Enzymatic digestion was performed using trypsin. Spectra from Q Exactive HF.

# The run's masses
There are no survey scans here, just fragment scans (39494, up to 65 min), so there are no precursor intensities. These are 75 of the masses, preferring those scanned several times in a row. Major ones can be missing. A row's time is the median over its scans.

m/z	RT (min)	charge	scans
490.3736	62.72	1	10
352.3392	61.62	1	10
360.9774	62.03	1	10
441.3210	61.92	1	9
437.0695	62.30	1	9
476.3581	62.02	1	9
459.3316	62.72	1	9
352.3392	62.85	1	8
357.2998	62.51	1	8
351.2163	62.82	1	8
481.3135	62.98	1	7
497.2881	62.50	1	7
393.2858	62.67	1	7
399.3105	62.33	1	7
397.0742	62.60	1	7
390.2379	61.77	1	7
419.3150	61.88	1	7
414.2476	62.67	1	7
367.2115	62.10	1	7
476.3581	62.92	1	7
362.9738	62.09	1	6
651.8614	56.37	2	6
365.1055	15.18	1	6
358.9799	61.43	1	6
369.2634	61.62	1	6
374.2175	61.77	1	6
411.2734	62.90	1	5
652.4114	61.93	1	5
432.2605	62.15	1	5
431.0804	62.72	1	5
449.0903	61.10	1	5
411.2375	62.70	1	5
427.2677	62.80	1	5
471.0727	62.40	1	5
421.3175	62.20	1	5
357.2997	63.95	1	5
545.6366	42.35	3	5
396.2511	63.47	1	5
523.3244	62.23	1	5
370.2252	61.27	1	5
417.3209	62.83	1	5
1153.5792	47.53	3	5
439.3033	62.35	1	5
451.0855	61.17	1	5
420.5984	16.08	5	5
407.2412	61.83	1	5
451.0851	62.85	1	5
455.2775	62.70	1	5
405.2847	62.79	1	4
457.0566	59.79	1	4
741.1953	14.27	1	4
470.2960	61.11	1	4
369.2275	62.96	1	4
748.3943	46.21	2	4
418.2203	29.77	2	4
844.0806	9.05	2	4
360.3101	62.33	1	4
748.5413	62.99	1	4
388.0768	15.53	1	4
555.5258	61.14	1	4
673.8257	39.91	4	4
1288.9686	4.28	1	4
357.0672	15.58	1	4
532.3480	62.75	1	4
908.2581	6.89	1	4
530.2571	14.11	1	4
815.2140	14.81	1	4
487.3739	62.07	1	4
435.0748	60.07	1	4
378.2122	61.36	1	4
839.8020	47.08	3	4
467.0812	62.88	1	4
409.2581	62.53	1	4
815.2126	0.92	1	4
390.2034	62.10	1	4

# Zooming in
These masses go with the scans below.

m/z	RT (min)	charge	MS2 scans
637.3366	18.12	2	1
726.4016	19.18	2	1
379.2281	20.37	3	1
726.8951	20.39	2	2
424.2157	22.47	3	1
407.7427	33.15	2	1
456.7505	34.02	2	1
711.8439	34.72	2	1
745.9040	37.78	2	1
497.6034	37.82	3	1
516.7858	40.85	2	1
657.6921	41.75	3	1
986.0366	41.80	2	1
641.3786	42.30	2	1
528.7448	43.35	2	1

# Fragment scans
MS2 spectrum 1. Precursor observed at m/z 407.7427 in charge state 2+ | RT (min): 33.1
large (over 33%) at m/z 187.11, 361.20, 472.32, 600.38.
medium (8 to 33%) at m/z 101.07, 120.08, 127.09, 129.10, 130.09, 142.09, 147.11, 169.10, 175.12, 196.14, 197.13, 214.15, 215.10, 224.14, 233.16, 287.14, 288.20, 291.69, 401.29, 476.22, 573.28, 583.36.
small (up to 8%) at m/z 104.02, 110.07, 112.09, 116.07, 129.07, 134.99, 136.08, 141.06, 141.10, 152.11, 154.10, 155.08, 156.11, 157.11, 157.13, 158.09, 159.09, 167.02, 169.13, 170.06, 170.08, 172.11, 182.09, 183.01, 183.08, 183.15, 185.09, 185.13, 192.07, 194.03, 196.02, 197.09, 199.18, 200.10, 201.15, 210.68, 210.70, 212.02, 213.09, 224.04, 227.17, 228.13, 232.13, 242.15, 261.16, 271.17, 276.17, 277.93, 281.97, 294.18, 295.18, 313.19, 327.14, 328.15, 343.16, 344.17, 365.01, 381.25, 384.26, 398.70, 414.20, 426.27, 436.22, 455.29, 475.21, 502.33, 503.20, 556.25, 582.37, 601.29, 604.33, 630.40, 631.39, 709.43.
Matched peaks:
175.12,y(1)
288.20,y(2)
401.29,y(3)
472.32,y(4)
600.38,y(5)
215.10,b(2)
343.16,b(3)
414.20,b(4)
157.11,y(1)-H2O
158.09,y(1)-NH3
271.17,y(2)-NH3
384.26,y(3)-NH3
455.29,y(4)-NH3
583.36,y(5)-NH3
197.09,b(2)-H2O
187.11,a(2)
313.19,internal-QAL
426.27,internal-QALI
101.07,imm. Q
112.09,imm. R-NH3
ID: DVQALIR
Assignment confidence: almost certain, 98%

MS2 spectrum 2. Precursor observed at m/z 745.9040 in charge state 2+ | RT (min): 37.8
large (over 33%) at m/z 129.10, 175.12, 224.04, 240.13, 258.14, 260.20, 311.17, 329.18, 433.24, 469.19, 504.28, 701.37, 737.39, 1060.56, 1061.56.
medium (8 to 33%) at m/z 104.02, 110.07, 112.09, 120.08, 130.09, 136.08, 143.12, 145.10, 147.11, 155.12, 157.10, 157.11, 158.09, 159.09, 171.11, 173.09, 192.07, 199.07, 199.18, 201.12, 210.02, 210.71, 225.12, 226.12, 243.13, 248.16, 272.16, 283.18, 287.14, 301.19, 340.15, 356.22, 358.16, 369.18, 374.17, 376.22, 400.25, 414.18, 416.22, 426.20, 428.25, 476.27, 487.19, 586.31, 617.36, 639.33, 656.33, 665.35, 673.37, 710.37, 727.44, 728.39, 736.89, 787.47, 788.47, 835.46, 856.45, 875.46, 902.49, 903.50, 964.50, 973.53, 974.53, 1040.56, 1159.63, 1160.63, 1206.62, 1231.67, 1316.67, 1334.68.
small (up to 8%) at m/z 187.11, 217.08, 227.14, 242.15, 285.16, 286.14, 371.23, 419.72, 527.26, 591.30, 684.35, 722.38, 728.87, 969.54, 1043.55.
Matched peaks:
175.12,y(1)
722.38,y(6)
835.46,y(7)
964.50,y(8)
1206.62,y(10)
1334.68,y(11)
656.33,b(5)
856.45,b(7)
969.54,b(8)
1040.56,b(9)
1316.67,b(11)
157.11,y(1)-H2O
158.09,y(1)-NH3
287.14,y(2)-NH3
419.72,b(7)-H2O²⁺
476.27,b(8)-H2O²⁺
736.89,precursor-H2O²⁺
737.39,precursor-NH3²⁺
112.09,imm. R-NH3
120.08,imm. F
ID: RQIEEISIAFER
Assignment confidence: almost certain, 99%

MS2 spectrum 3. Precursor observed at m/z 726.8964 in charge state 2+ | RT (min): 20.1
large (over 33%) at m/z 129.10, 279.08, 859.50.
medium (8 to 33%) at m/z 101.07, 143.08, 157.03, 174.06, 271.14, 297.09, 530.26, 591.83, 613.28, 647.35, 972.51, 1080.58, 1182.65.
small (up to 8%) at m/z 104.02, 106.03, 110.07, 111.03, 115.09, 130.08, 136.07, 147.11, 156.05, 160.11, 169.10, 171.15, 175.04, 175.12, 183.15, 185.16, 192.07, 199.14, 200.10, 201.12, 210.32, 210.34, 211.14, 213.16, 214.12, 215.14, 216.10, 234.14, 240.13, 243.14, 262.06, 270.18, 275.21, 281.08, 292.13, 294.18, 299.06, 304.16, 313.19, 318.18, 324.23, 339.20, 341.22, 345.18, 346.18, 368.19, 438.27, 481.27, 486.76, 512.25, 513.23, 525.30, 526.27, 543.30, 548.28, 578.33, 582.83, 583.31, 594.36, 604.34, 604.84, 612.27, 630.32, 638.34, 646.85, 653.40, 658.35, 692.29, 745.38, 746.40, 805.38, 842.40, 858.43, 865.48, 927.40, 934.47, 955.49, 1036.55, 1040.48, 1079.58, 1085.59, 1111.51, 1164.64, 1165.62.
Matched peaks:
147.11,y(1)
318.18,y(3)
530.26,y(5)
658.35,y(6)
745.38,y(7)
972.51,y(9)
486.76,y(9)²⁺
1085.59,y(10)
543.30,y(10)²⁺
1182.65,y(11)
591.83,y(11)²⁺
143.08,b(2)
271.14,b(3)
368.19,b(4)
481.27,b(5)
594.36,b(6)
129.10,y(1)-H2O
130.08,y(1)-NH3
513.23,y(5)-NH3
842.40,y(8)-NH3
1164.64,y(11)-H2O
1165.62,y(11)-NH3
582.83,y(11)-H2O²⁺
583.31,y(11)-NH3²⁺
646.85,y(12)-H2O²⁺
647.35,y(12)-NH3²⁺
115.09,a(2)
313.19,internal-SKP
324.23,internal-PLL
339.20,internal-QPL
341.22,internal-LLN
438.27,internal-PLLN
525.30,internal-PLLNS
653.40,internal-PLLNSK
101.07,imm. Q
ID: AAQPLLNSKPN(deam)GNK
Assignment confidence: highly likely, 95%

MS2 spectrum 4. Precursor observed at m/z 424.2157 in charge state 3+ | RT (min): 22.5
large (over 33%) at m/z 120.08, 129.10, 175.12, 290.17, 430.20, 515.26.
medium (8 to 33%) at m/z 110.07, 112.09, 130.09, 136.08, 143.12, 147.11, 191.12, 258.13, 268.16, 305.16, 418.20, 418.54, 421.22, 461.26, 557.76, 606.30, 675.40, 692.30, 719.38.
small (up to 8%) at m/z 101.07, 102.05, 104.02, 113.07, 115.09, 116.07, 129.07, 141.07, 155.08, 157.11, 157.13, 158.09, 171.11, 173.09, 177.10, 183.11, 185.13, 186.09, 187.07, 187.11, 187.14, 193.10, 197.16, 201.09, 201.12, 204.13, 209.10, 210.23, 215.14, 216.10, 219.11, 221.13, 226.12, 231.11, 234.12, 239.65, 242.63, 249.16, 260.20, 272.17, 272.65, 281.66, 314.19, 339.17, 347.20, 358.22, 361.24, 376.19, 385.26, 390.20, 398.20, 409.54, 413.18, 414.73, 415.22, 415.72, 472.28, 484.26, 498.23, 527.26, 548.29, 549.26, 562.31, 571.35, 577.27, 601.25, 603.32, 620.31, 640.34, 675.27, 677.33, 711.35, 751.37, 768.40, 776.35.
Matched peaks:
175.12,y(1)
239.65,y(3)²⁺
290.17,y(4)²⁺
421.22,y(6)²⁺
557.76,y(9)²⁺
158.09,b(3)²⁺
430.20,b(4)
577.27,b(5)
692.30,b(6)
157.11,y(1)-H2O
314.19,y(2)-NH3
461.26,y(3)-NH3
562.31,y(4)-NH3
281.66,y(4)-NH3²⁺
677.33,y(5)-NH3
339.17,y(5)-NH3²⁺
498.23,y(8)-H2O²⁺
413.18,b(4)-NH3
675.27,b(6)-NH3
418.54,precursor-NH3³⁺
112.09,imm. R-NH3
120.08,imm. F
ID: RTGDFDTFRR
Assignment confidence: almost certain, 99%

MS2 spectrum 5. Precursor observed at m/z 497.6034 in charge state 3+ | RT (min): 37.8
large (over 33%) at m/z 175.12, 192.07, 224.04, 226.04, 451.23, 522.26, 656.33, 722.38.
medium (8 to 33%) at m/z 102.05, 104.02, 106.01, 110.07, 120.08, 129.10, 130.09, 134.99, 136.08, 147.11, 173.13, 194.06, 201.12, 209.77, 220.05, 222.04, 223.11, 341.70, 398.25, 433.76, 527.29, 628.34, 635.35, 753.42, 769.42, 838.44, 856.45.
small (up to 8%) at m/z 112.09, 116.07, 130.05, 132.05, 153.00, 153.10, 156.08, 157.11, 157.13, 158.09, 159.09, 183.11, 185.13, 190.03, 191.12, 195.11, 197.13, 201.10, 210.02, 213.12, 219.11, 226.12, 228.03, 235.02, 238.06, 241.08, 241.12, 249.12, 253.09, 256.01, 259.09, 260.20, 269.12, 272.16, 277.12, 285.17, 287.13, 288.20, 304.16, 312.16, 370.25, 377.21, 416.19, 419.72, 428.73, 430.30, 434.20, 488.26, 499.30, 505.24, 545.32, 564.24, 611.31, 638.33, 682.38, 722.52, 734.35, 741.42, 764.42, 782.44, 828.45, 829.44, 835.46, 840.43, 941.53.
The same neutral mass as scan 2, at another charge and at about the same time. Shared peaks include scan 2's b(5), b(7), y(1), y(6) and y(7).
Matched peaks:
175.12,y(1)
304.16,y(2)
451.23,y(3)
226.12,y(3)²⁺
522.26,y(4)
635.35,y(5)
722.38,y(6)
835.46,y(7)
285.17,b(2)
398.25,b(3)
527.29,b(4)
656.33,b(5)
769.42,b(6)
856.45,b(7)
428.73,b(7)²⁺
157.11,y(1)-H2O
158.09,y(1)-NH3
287.13,y(2)-NH3
434.20,y(3)-NH3
505.24,y(4)-NH3
191.12,b(3)-NH3²⁺
638.33,b(5)-H2O
838.44,b(7)-H2O
419.72,b(7)-H2O²⁺
370.25,a(3)
499.30,a(4)
628.34,a(5)
741.42,a(6)
828.45,a(7)
157.13,internal-IA-CO
173.13,internal-IS-CO
183.11,internal-IS-H2O
185.13,internal-IA
201.12,internal-IS
219.11,internal-AF
241.08,internal-EE-H2O
249.12,internal-FE-CO
259.09,internal-EE
277.12,internal-FE
102.05,imm. E
112.09,imm. R-NH3
120.08,imm. F
ID: RQIEEISIAFER
Assignment confidence: almost certain, 99%

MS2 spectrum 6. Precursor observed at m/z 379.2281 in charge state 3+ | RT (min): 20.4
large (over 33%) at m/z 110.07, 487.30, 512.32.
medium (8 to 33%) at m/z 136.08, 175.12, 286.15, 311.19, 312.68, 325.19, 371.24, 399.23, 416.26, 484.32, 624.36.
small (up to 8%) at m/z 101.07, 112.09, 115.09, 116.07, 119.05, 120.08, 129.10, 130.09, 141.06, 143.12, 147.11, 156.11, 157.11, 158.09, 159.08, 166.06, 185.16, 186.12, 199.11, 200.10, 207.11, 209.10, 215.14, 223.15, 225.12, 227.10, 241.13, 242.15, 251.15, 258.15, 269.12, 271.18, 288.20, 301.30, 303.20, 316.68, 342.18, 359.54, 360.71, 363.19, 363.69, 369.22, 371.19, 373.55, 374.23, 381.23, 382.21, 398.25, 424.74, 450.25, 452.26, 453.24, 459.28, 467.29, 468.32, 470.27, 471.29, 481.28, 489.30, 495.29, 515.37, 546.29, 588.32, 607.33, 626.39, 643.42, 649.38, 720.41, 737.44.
Matched peaks:
175.12,y(1)
288.20,y(2)
416.26,y(3)
487.30,y(4)
624.36,y(5)
312.68,y(5)²⁺
737.44,y(6)
369.22,y(6)²⁺
286.15,b(2)
399.23,b(3)
512.32,b(4)
649.38,b(5)
325.19,b(5)²⁺
720.41,b(6)
360.71,b(6)²⁺
424.74,b(7)²⁺
481.28,b(8)²⁺
157.11,y(1)-H2O
158.09,y(1)-NH3
271.18,y(2)-NH3
398.25,y(3)-H2O
470.27,y(4)-NH3
607.33,y(5)-NH3
269.12,b(2)-NH3
381.23,b(3)-H2O
382.21,b(3)-NH3
495.29,b(4)-NH3
316.68,b(5)-NH3²⁺
258.15,a(2)
371.24,a(3)
484.32,a(4)
373.55,precursor-NH3³⁺
200.10,internal-AQ
209.10,internal-HA
223.15,internal-LH-CO
242.15,internal-QL
251.15,internal-LH
450.25,internal-LHAQ
101.07,imm. Q
110.07,imm. H
112.09,imm. R-NH3
ID: REILHAQLR
Assignment confidence: almost certain, 99%

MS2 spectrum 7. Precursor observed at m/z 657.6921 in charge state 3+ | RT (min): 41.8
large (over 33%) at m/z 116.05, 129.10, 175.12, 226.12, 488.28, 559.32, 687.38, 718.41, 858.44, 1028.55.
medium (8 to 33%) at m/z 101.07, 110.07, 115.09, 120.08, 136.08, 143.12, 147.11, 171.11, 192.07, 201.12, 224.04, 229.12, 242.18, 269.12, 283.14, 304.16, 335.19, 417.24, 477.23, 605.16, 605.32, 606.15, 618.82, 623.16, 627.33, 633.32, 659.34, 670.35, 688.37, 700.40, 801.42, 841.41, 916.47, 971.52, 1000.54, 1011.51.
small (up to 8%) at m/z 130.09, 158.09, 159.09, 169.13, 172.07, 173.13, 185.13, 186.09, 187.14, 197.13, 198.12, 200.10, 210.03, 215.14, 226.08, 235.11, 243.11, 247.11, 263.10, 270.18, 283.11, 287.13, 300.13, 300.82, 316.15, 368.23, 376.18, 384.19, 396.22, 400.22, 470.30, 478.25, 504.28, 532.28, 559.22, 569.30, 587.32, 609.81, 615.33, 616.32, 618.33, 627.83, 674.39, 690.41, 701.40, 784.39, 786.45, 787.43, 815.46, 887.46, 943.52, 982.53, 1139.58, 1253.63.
Matched peaks:
175.12,y(1)
304.16,y(2)
417.24,y(3)
488.28,y(4)
559.32,y(5)
687.38,y(6)
801.42,y(7)
858.44,y(8)
971.52,y(9)
1028.55,y(10)
627.33,y(12)²⁺
242.18,b(2)
470.30,b(4)
718.41,b(6)
815.46,b(7)
943.52,b(8)
1000.54,b(9)
158.09,y(1)-NH3
287.13,y(2)-NH3
400.22,y(3)-NH3
670.35,y(6)-NH3
335.19,y(6)-H2O²⁺
784.39,y(7)-NH3
841.41,y(8)-NH3
1011.51,y(10)-NH3
1139.58,y(11)-NH3
618.82,y(12)-NH3²⁺
169.13,b(3)-H2O²⁺
700.40,b(6)-H2O
982.53,b(9)-H2O
690.41,a(6)
143.12,internal-GL-CO
171.11,internal-GL
172.07,internal-GN
185.13,internal-AI
186.09,internal-QG
198.12,internal-PQ-CO
200.10,internal-QA
201.12,internal-LD-CO
226.12,internal-PQ
229.12,internal-LD
235.11,internal-DF-CO
243.11,internal-NQ
263.10,internal-DF
283.14,internal-PQG
300.13,internal-GNQ
376.18,internal-LDF
384.19,internal-TPQG
396.22,internal-PQGL
477.23,internal-LDFT
504.28,internal-KLDF
101.07,imm. Q
120.08,imm. F
ID: IKLDFTPQGLGNQAAIER
Assignment confidence: almost certain, 98%

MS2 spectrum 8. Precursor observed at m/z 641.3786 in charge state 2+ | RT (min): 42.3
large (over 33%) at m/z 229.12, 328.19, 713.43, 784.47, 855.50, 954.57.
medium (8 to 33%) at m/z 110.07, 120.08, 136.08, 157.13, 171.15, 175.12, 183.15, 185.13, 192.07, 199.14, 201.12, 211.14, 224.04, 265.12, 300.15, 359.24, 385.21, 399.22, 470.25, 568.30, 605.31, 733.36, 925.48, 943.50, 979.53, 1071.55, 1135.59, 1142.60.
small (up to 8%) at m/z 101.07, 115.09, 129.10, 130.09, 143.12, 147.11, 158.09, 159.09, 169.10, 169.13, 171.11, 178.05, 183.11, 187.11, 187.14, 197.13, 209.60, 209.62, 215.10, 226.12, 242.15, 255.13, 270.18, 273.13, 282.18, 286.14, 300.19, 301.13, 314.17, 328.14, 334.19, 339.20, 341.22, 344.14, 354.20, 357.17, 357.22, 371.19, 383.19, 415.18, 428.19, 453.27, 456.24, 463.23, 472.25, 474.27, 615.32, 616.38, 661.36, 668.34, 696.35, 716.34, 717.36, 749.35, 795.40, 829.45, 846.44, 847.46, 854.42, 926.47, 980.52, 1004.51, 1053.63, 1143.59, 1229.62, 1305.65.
Matched peaks:
175.12,y(1)
616.38,y(5)
713.43,y(6)
357.22,y(6)²⁺
784.47,y(7)
855.50,y(8)
954.57,y(9)
1053.63,y(10)
229.12,b(2)
328.19,b(3)
158.09,y(1)-NH3
201.12,a(2)
300.19,a(3)
242.15,internal-VAA
270.18,internal-VVA
314.17,internal-DVV
339.20,internal-VAAP
341.22,internal-VVAA
385.21,internal-DVVA
101.07,imm. Q
ID: LDVVAAPSILQR
Assignment confidence: almost certain, 99%
Likely interfering peptide: AIVPVHYAGAPLQMDALR, 3+, precursor 641.35. Ions: b(2) 185.13, y(3) 359.24, y(4) 474.27, y(5) 605.31, y(6) 733.36, y(8) 943.50, b(10) 979.53, y(10) 1071.55, y(12) 1305.65

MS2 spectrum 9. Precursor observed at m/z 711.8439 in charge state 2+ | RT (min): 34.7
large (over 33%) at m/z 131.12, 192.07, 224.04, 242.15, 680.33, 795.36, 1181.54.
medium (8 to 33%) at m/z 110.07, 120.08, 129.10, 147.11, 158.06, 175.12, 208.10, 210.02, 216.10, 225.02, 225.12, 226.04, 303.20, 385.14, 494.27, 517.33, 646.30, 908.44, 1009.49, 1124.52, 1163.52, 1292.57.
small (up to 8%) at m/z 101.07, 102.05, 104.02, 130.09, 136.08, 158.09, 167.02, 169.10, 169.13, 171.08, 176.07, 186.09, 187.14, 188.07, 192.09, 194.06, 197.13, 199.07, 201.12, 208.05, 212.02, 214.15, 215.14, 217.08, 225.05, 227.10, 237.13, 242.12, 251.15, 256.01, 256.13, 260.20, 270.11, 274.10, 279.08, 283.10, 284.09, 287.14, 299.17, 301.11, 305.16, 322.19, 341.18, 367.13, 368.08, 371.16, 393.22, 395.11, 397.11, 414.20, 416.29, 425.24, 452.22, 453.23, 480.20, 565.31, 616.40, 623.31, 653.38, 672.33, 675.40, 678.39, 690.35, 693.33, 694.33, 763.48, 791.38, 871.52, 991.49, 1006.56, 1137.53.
Matched peaks:
175.12,y(1)
322.19,y(2)
393.22,y(3)
494.27,y(4)
623.31,y(5)
680.33,y(6)
795.36,y(7)
908.44,y(8)
1009.49,y(9)
1124.52,y(10)
1181.54,y(11)
242.15,b(2)
299.17,b(3)
414.20,b(4)
158.09,y(1)-NH3
305.16,y(2)-NH3
1163.52,y(11)-H2O
1292.57,y(12)-NH3
646.30,y(12)-H2O²⁺
225.12,b(2)-NH3
214.15,a(2)
186.09,internal-QG
187.14,internal-TL-CO
197.13,internal-TL-H2O
199.07,internal-DT-H2O
215.14,internal-TL
217.08,internal-DT
274.10,internal-GDT
301.11,internal-QGD
101.07,imm. Q
102.05,imm. E
120.08,imm. F
ID: LQGDTLDGETAFR
Assignment confidence: almost certain, 99%

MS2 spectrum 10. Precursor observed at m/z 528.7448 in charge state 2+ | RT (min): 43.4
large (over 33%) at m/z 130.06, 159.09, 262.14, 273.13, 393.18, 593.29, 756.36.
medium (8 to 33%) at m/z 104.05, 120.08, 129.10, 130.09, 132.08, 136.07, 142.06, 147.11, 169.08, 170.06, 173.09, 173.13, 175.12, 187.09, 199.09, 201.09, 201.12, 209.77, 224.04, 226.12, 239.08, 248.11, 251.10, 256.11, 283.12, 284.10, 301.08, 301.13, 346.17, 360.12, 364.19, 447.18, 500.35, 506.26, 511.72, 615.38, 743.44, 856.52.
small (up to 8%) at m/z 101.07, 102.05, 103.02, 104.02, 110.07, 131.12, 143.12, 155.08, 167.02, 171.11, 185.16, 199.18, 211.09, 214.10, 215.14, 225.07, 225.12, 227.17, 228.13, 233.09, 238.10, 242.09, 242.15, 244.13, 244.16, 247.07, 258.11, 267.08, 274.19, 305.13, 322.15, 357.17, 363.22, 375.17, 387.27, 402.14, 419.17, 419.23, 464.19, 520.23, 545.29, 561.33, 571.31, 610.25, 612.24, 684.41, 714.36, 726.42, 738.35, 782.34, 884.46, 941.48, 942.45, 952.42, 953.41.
Matched peaks:
147.11,y(1)
262.14,y(2)
393.18,y(3)
506.26,y(4)
593.29,y(5)
756.36,y(6)
301.13,b(2)
464.19,b(3)
129.10,y(1)-H2O
130.09,y(1)-NH3
244.13,y(2)-H2O
375.17,y(3)-H2O
738.35,y(6)-H2O
283.12,b(2)-H2O
284.10,b(2)-NH3
273.13,a(2)
520.23,precursor-NH3²⁺
173.13,internal-SL-CO
201.12,internal-SL
233.09,internal-YS-H2O
247.07,internal-MD
251.10,internal-YS
346.17,internal-YSL-H2O
364.19,internal-YSL
104.05,imm. M
136.07,imm. Y
159.09,imm. W
ID: NWYSLMDK
Assignment confidence: almost certain, 99%

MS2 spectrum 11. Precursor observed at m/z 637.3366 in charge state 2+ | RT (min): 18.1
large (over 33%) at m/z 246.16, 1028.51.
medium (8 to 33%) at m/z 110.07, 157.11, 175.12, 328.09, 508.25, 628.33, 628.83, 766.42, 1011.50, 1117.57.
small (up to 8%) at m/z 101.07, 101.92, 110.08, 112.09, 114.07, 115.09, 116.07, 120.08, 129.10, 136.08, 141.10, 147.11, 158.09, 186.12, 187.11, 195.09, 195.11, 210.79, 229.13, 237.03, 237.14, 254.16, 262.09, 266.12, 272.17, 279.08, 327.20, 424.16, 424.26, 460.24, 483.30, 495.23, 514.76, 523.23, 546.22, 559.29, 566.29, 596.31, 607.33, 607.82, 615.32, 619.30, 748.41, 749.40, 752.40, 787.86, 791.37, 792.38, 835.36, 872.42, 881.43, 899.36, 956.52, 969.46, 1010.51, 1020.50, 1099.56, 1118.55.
Matched peaks:
175.12,y(1)
246.16,y(2)
508.25,y(4)
791.37,y(7)
460.24,y(8)²⁺
1020.50,y(9)
1117.57,y(10)
559.29,y(10)²⁺
254.16,b(2)
483.30,b(4)
766.42,b(7)
1028.51,b(9)
514.76,b(9)²⁺
1099.56,b(10)
157.11,y(1)-H2O
158.09,y(1)-NH3
229.13,y(2)-NH3
237.14,b(2)-NH3
748.41,b(7)-H2O
749.40,b(7)-NH3
1010.51,b(9)-H2O
1011.50,b(9)-NH3
628.33,precursor-H2O²⁺
628.83,precursor-NH3²⁺
327.20,internal-PTK
424.26,internal-PTKP
546.22,internal-PADFD
112.09,imm. R-NH3
120.08,imm. F
ID: RPTKPADFDAR
Assignment confidence: almost certain, 99%

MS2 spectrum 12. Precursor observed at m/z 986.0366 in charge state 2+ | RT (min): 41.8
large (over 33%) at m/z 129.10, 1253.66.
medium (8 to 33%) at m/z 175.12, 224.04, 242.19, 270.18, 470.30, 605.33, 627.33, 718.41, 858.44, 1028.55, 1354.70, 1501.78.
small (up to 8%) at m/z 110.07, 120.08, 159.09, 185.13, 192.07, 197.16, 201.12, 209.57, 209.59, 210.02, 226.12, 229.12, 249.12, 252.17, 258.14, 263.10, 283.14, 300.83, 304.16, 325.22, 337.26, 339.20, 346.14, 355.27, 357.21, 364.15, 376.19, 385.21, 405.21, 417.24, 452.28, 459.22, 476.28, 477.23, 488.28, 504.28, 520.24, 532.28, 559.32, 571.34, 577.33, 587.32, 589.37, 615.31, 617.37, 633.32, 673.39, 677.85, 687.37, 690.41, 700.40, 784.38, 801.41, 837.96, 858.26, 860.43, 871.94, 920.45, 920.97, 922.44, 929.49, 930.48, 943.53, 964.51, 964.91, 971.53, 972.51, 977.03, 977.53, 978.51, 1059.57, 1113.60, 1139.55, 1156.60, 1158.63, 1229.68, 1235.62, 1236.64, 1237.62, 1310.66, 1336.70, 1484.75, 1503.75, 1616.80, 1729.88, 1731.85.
The same neutral mass as scan 7, at another charge and at about the same time. Shared peaks include scan 7's y(4), y(5), y(6), y(7), y(8), y(9), y(10) and y(12)²⁺.
Matched peaks:
175.12,y(1)
304.16,y(2)
417.24,y(3)
488.28,y(4)
559.32,y(5)
687.37,y(6)
801.41,y(7)
858.44,y(8)
971.53,y(9)
1028.55,y(10)
1156.60,y(11)
1253.66,y(12)
627.33,y(12)²⁺
1354.70,y(13)
1501.78,y(14)
1616.80,y(15)
1729.88,y(16)
929.49,y(17)²⁺
242.19,b(2)
355.27,b(3)
470.30,b(4)
617.37,b(5)
718.41,b(6)
943.53,b(8)
1236.64,y(12)-NH3
1336.70,y(13)-H2O
1484.75,y(14)-NH3
920.97,y(17)-NH3²⁺
337.26,b(3)-H2O
452.28,b(4)-H2O
700.40,b(6)-H2O
589.37,a(5)
977.03,precursor-H2O²⁺
977.53,precursor-NH3²⁺
185.13,internal-AI
201.12,internal-LD-CO
226.12,internal-PQ
229.12,internal-LD
249.12,internal-FT
263.10,internal-DF
283.14,internal-PQG
346.14,internal-DFT-H2O
357.21,internal-KLD
364.15,internal-DFT
376.19,internal-LDF
385.21,internal-AAIE
477.23,internal-LDFT
504.28,internal-KLDF
120.08,imm. F
ID: IKLDFTPQGLGNQAAIER
Assignment confidence: almost certain, 99%

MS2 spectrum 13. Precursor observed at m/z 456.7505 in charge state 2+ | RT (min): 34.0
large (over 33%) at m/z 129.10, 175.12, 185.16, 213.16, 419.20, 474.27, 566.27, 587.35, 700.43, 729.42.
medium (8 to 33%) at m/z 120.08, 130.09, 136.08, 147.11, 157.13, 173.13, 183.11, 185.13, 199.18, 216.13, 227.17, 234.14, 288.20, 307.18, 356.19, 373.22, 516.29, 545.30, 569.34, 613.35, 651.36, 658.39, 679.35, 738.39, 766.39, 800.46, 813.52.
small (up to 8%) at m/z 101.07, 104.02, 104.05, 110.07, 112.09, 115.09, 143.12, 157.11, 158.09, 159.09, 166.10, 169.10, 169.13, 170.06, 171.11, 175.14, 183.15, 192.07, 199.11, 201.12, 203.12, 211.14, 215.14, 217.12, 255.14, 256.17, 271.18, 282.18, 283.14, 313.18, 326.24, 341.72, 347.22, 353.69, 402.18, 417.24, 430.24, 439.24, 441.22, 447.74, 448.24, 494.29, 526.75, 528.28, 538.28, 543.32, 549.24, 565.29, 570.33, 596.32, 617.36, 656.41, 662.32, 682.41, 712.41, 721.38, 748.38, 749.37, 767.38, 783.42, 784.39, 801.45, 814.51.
Matched peaks:
147.11,y(1)
234.14,y(2)
347.22,y(3)
494.29,y(4)
419.20,b(3)
566.27,b(4)
679.35,b(5)
766.39,b(6)
129.10,y(1)-H2O
130.09,y(1)-NH3
216.13,y(2)-H2O
217.12,y(2)-NH3
402.18,b(3)-NH3
549.24,b(4)-NH3
662.32,b(5)-NH3
748.38,b(6)-H2O
749.37,b(6)-NH3
538.28,a(4)
651.36,a(5)
738.39,a(6)
447.74,precursor-H2O²⁺
112.09,imm. R-NH3
120.08,imm. F
448.24,precursor-H2O²⁺ M+1
ID: RFDFLSK
Assignment confidence: highly likely, 95%

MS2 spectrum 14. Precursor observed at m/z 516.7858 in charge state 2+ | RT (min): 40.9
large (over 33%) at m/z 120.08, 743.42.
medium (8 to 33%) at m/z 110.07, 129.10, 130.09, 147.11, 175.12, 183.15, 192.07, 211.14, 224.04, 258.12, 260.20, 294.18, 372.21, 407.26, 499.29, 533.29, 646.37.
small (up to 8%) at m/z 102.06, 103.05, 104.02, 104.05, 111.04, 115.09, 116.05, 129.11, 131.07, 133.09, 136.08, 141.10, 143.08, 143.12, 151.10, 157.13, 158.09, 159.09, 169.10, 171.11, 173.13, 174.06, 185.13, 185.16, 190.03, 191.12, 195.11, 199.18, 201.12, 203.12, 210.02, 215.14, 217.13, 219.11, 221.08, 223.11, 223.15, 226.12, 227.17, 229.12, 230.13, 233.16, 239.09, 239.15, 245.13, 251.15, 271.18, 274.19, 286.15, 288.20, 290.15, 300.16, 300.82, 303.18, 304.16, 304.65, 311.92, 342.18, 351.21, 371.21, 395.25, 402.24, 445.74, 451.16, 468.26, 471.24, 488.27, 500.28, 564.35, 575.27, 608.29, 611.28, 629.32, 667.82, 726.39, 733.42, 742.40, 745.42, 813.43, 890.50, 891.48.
Matched peaks:
175.12,y(1)
303.18,y(2)
402.24,y(3)
533.29,y(4)
646.37,y(5)
743.42,y(6)
372.21,y(6)²⁺
890.50,y(7)
445.74,y(7)²⁺
143.08,b(2)
290.15,b(3)
500.28,b(5)
158.09,y(1)-NH3
286.15,y(2)-NH3
726.39,y(6)-NH3
115.09,a(2)
183.15,internal-PL-CO
191.12,internal-AF-CO
211.14,internal-PL
217.13,internal-FP-CO
219.11,internal-AF
245.13,internal-FP
342.18,internal-PLM
104.05,imm. M
120.08,imm. F
129.11,imm. R
ID: AAFPLMVQR
Assignment confidence: almost certain, 99%

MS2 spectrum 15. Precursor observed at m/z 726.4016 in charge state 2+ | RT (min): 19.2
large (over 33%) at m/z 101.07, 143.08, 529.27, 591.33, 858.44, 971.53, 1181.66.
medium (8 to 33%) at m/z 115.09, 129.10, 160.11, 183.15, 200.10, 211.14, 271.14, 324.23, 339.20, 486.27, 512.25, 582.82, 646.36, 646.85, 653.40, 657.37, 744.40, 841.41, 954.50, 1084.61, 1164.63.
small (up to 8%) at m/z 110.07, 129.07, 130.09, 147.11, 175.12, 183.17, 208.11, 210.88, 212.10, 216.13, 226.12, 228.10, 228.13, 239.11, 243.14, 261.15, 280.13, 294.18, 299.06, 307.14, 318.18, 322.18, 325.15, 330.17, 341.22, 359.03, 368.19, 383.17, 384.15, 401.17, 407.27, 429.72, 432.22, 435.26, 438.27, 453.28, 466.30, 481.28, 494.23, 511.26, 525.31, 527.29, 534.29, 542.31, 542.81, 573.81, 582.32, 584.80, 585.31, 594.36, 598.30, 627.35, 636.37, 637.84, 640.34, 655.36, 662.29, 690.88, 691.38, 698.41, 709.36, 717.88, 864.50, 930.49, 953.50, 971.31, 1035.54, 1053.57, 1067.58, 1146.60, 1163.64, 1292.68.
Relative to scan 3, this peptide measures about 0.99 Da lighter. Recurring here: that scan's b(2), b(3), b(4), b(5), b(6), y(1) and y(3). Shifted by that mass, divided by the ion's charge: scan 3's y(5) to 529.27, y(6) to 657.37, y(7) to 744.40, y(9) to 971.53, y(9)²⁺ to 486.27.
Matched peaks:
147.11,y(1)
261.15,y(2)
318.18,y(3)
432.22,y(4)
529.27,y(5)
657.37,y(6)
744.40,y(7)
858.44,y(8)
429.72,y(8)²⁺
971.53,y(9)
486.27,y(9)²⁺
1084.61,y(10)
542.81,y(10)²⁺
1181.66,y(11)
591.33,y(11)²⁺
655.36,y(12)²⁺
690.88,y(13)²⁺
143.08,b(2)
271.14,b(3)
368.19,b(4)
481.28,b(5)
594.36,b(6)
129.10,y(1)-H2O
130.09,y(1)-NH3
512.25,y(5)-NH3
640.34,y(6)-NH3
841.41,y(8)-NH3
954.50,y(9)-NH3
1067.58,y(10)-NH3
534.29,y(10)-NH3²⁺
1164.63,y(11)-NH3
582.82,y(11)-NH3²⁺
1292.68,y(12)-NH3
646.36,y(12)-H2O²⁺
646.85,y(12)-NH3²⁺
691.38,b(7)-NH3
115.09,a(2)
243.14,a(3)
453.28,a(5)
183.15,internal-PL-CO
200.10,internal-AQ
211.14,internal-PL
212.10,internal-PN
216.13,internal-SK
226.12,internal-QP
228.13,internal-LN
324.23,internal-PLL
330.17,internal-NSK
339.20,internal-QPL
341.22,internal-LLN
383.17,internal-PNGN
438.27,internal-PLLN
525.31,internal-PLLNS
653.40,internal-PLLNSK
101.07,imm. Q
ID: AAQPLLNSKPNGNK
Assignment confidence: almost certain, 99%

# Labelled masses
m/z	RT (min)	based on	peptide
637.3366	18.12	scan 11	RPTKPADFDAR
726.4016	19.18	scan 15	AAQPLLNSKPNGNK
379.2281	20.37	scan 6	REILHAQLR
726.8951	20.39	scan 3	AAQPLLNSKPN(deam)GNK
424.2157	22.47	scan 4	RTGDFDTFRR
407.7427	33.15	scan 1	DVQALIR
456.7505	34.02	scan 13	RFDFLSK
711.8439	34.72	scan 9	LQGDTLDGETAFR
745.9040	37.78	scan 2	RQIEEISIAFER
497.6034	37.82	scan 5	RQIEEISIAFER
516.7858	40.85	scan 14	AAFPLMVQR
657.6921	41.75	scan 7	IKLDFTPQGLGNQAAIER
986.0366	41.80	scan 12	IKLDFTPQGLGNQAAIER
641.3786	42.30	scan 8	LDVVAAPSILQR
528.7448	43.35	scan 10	NWYSLMDK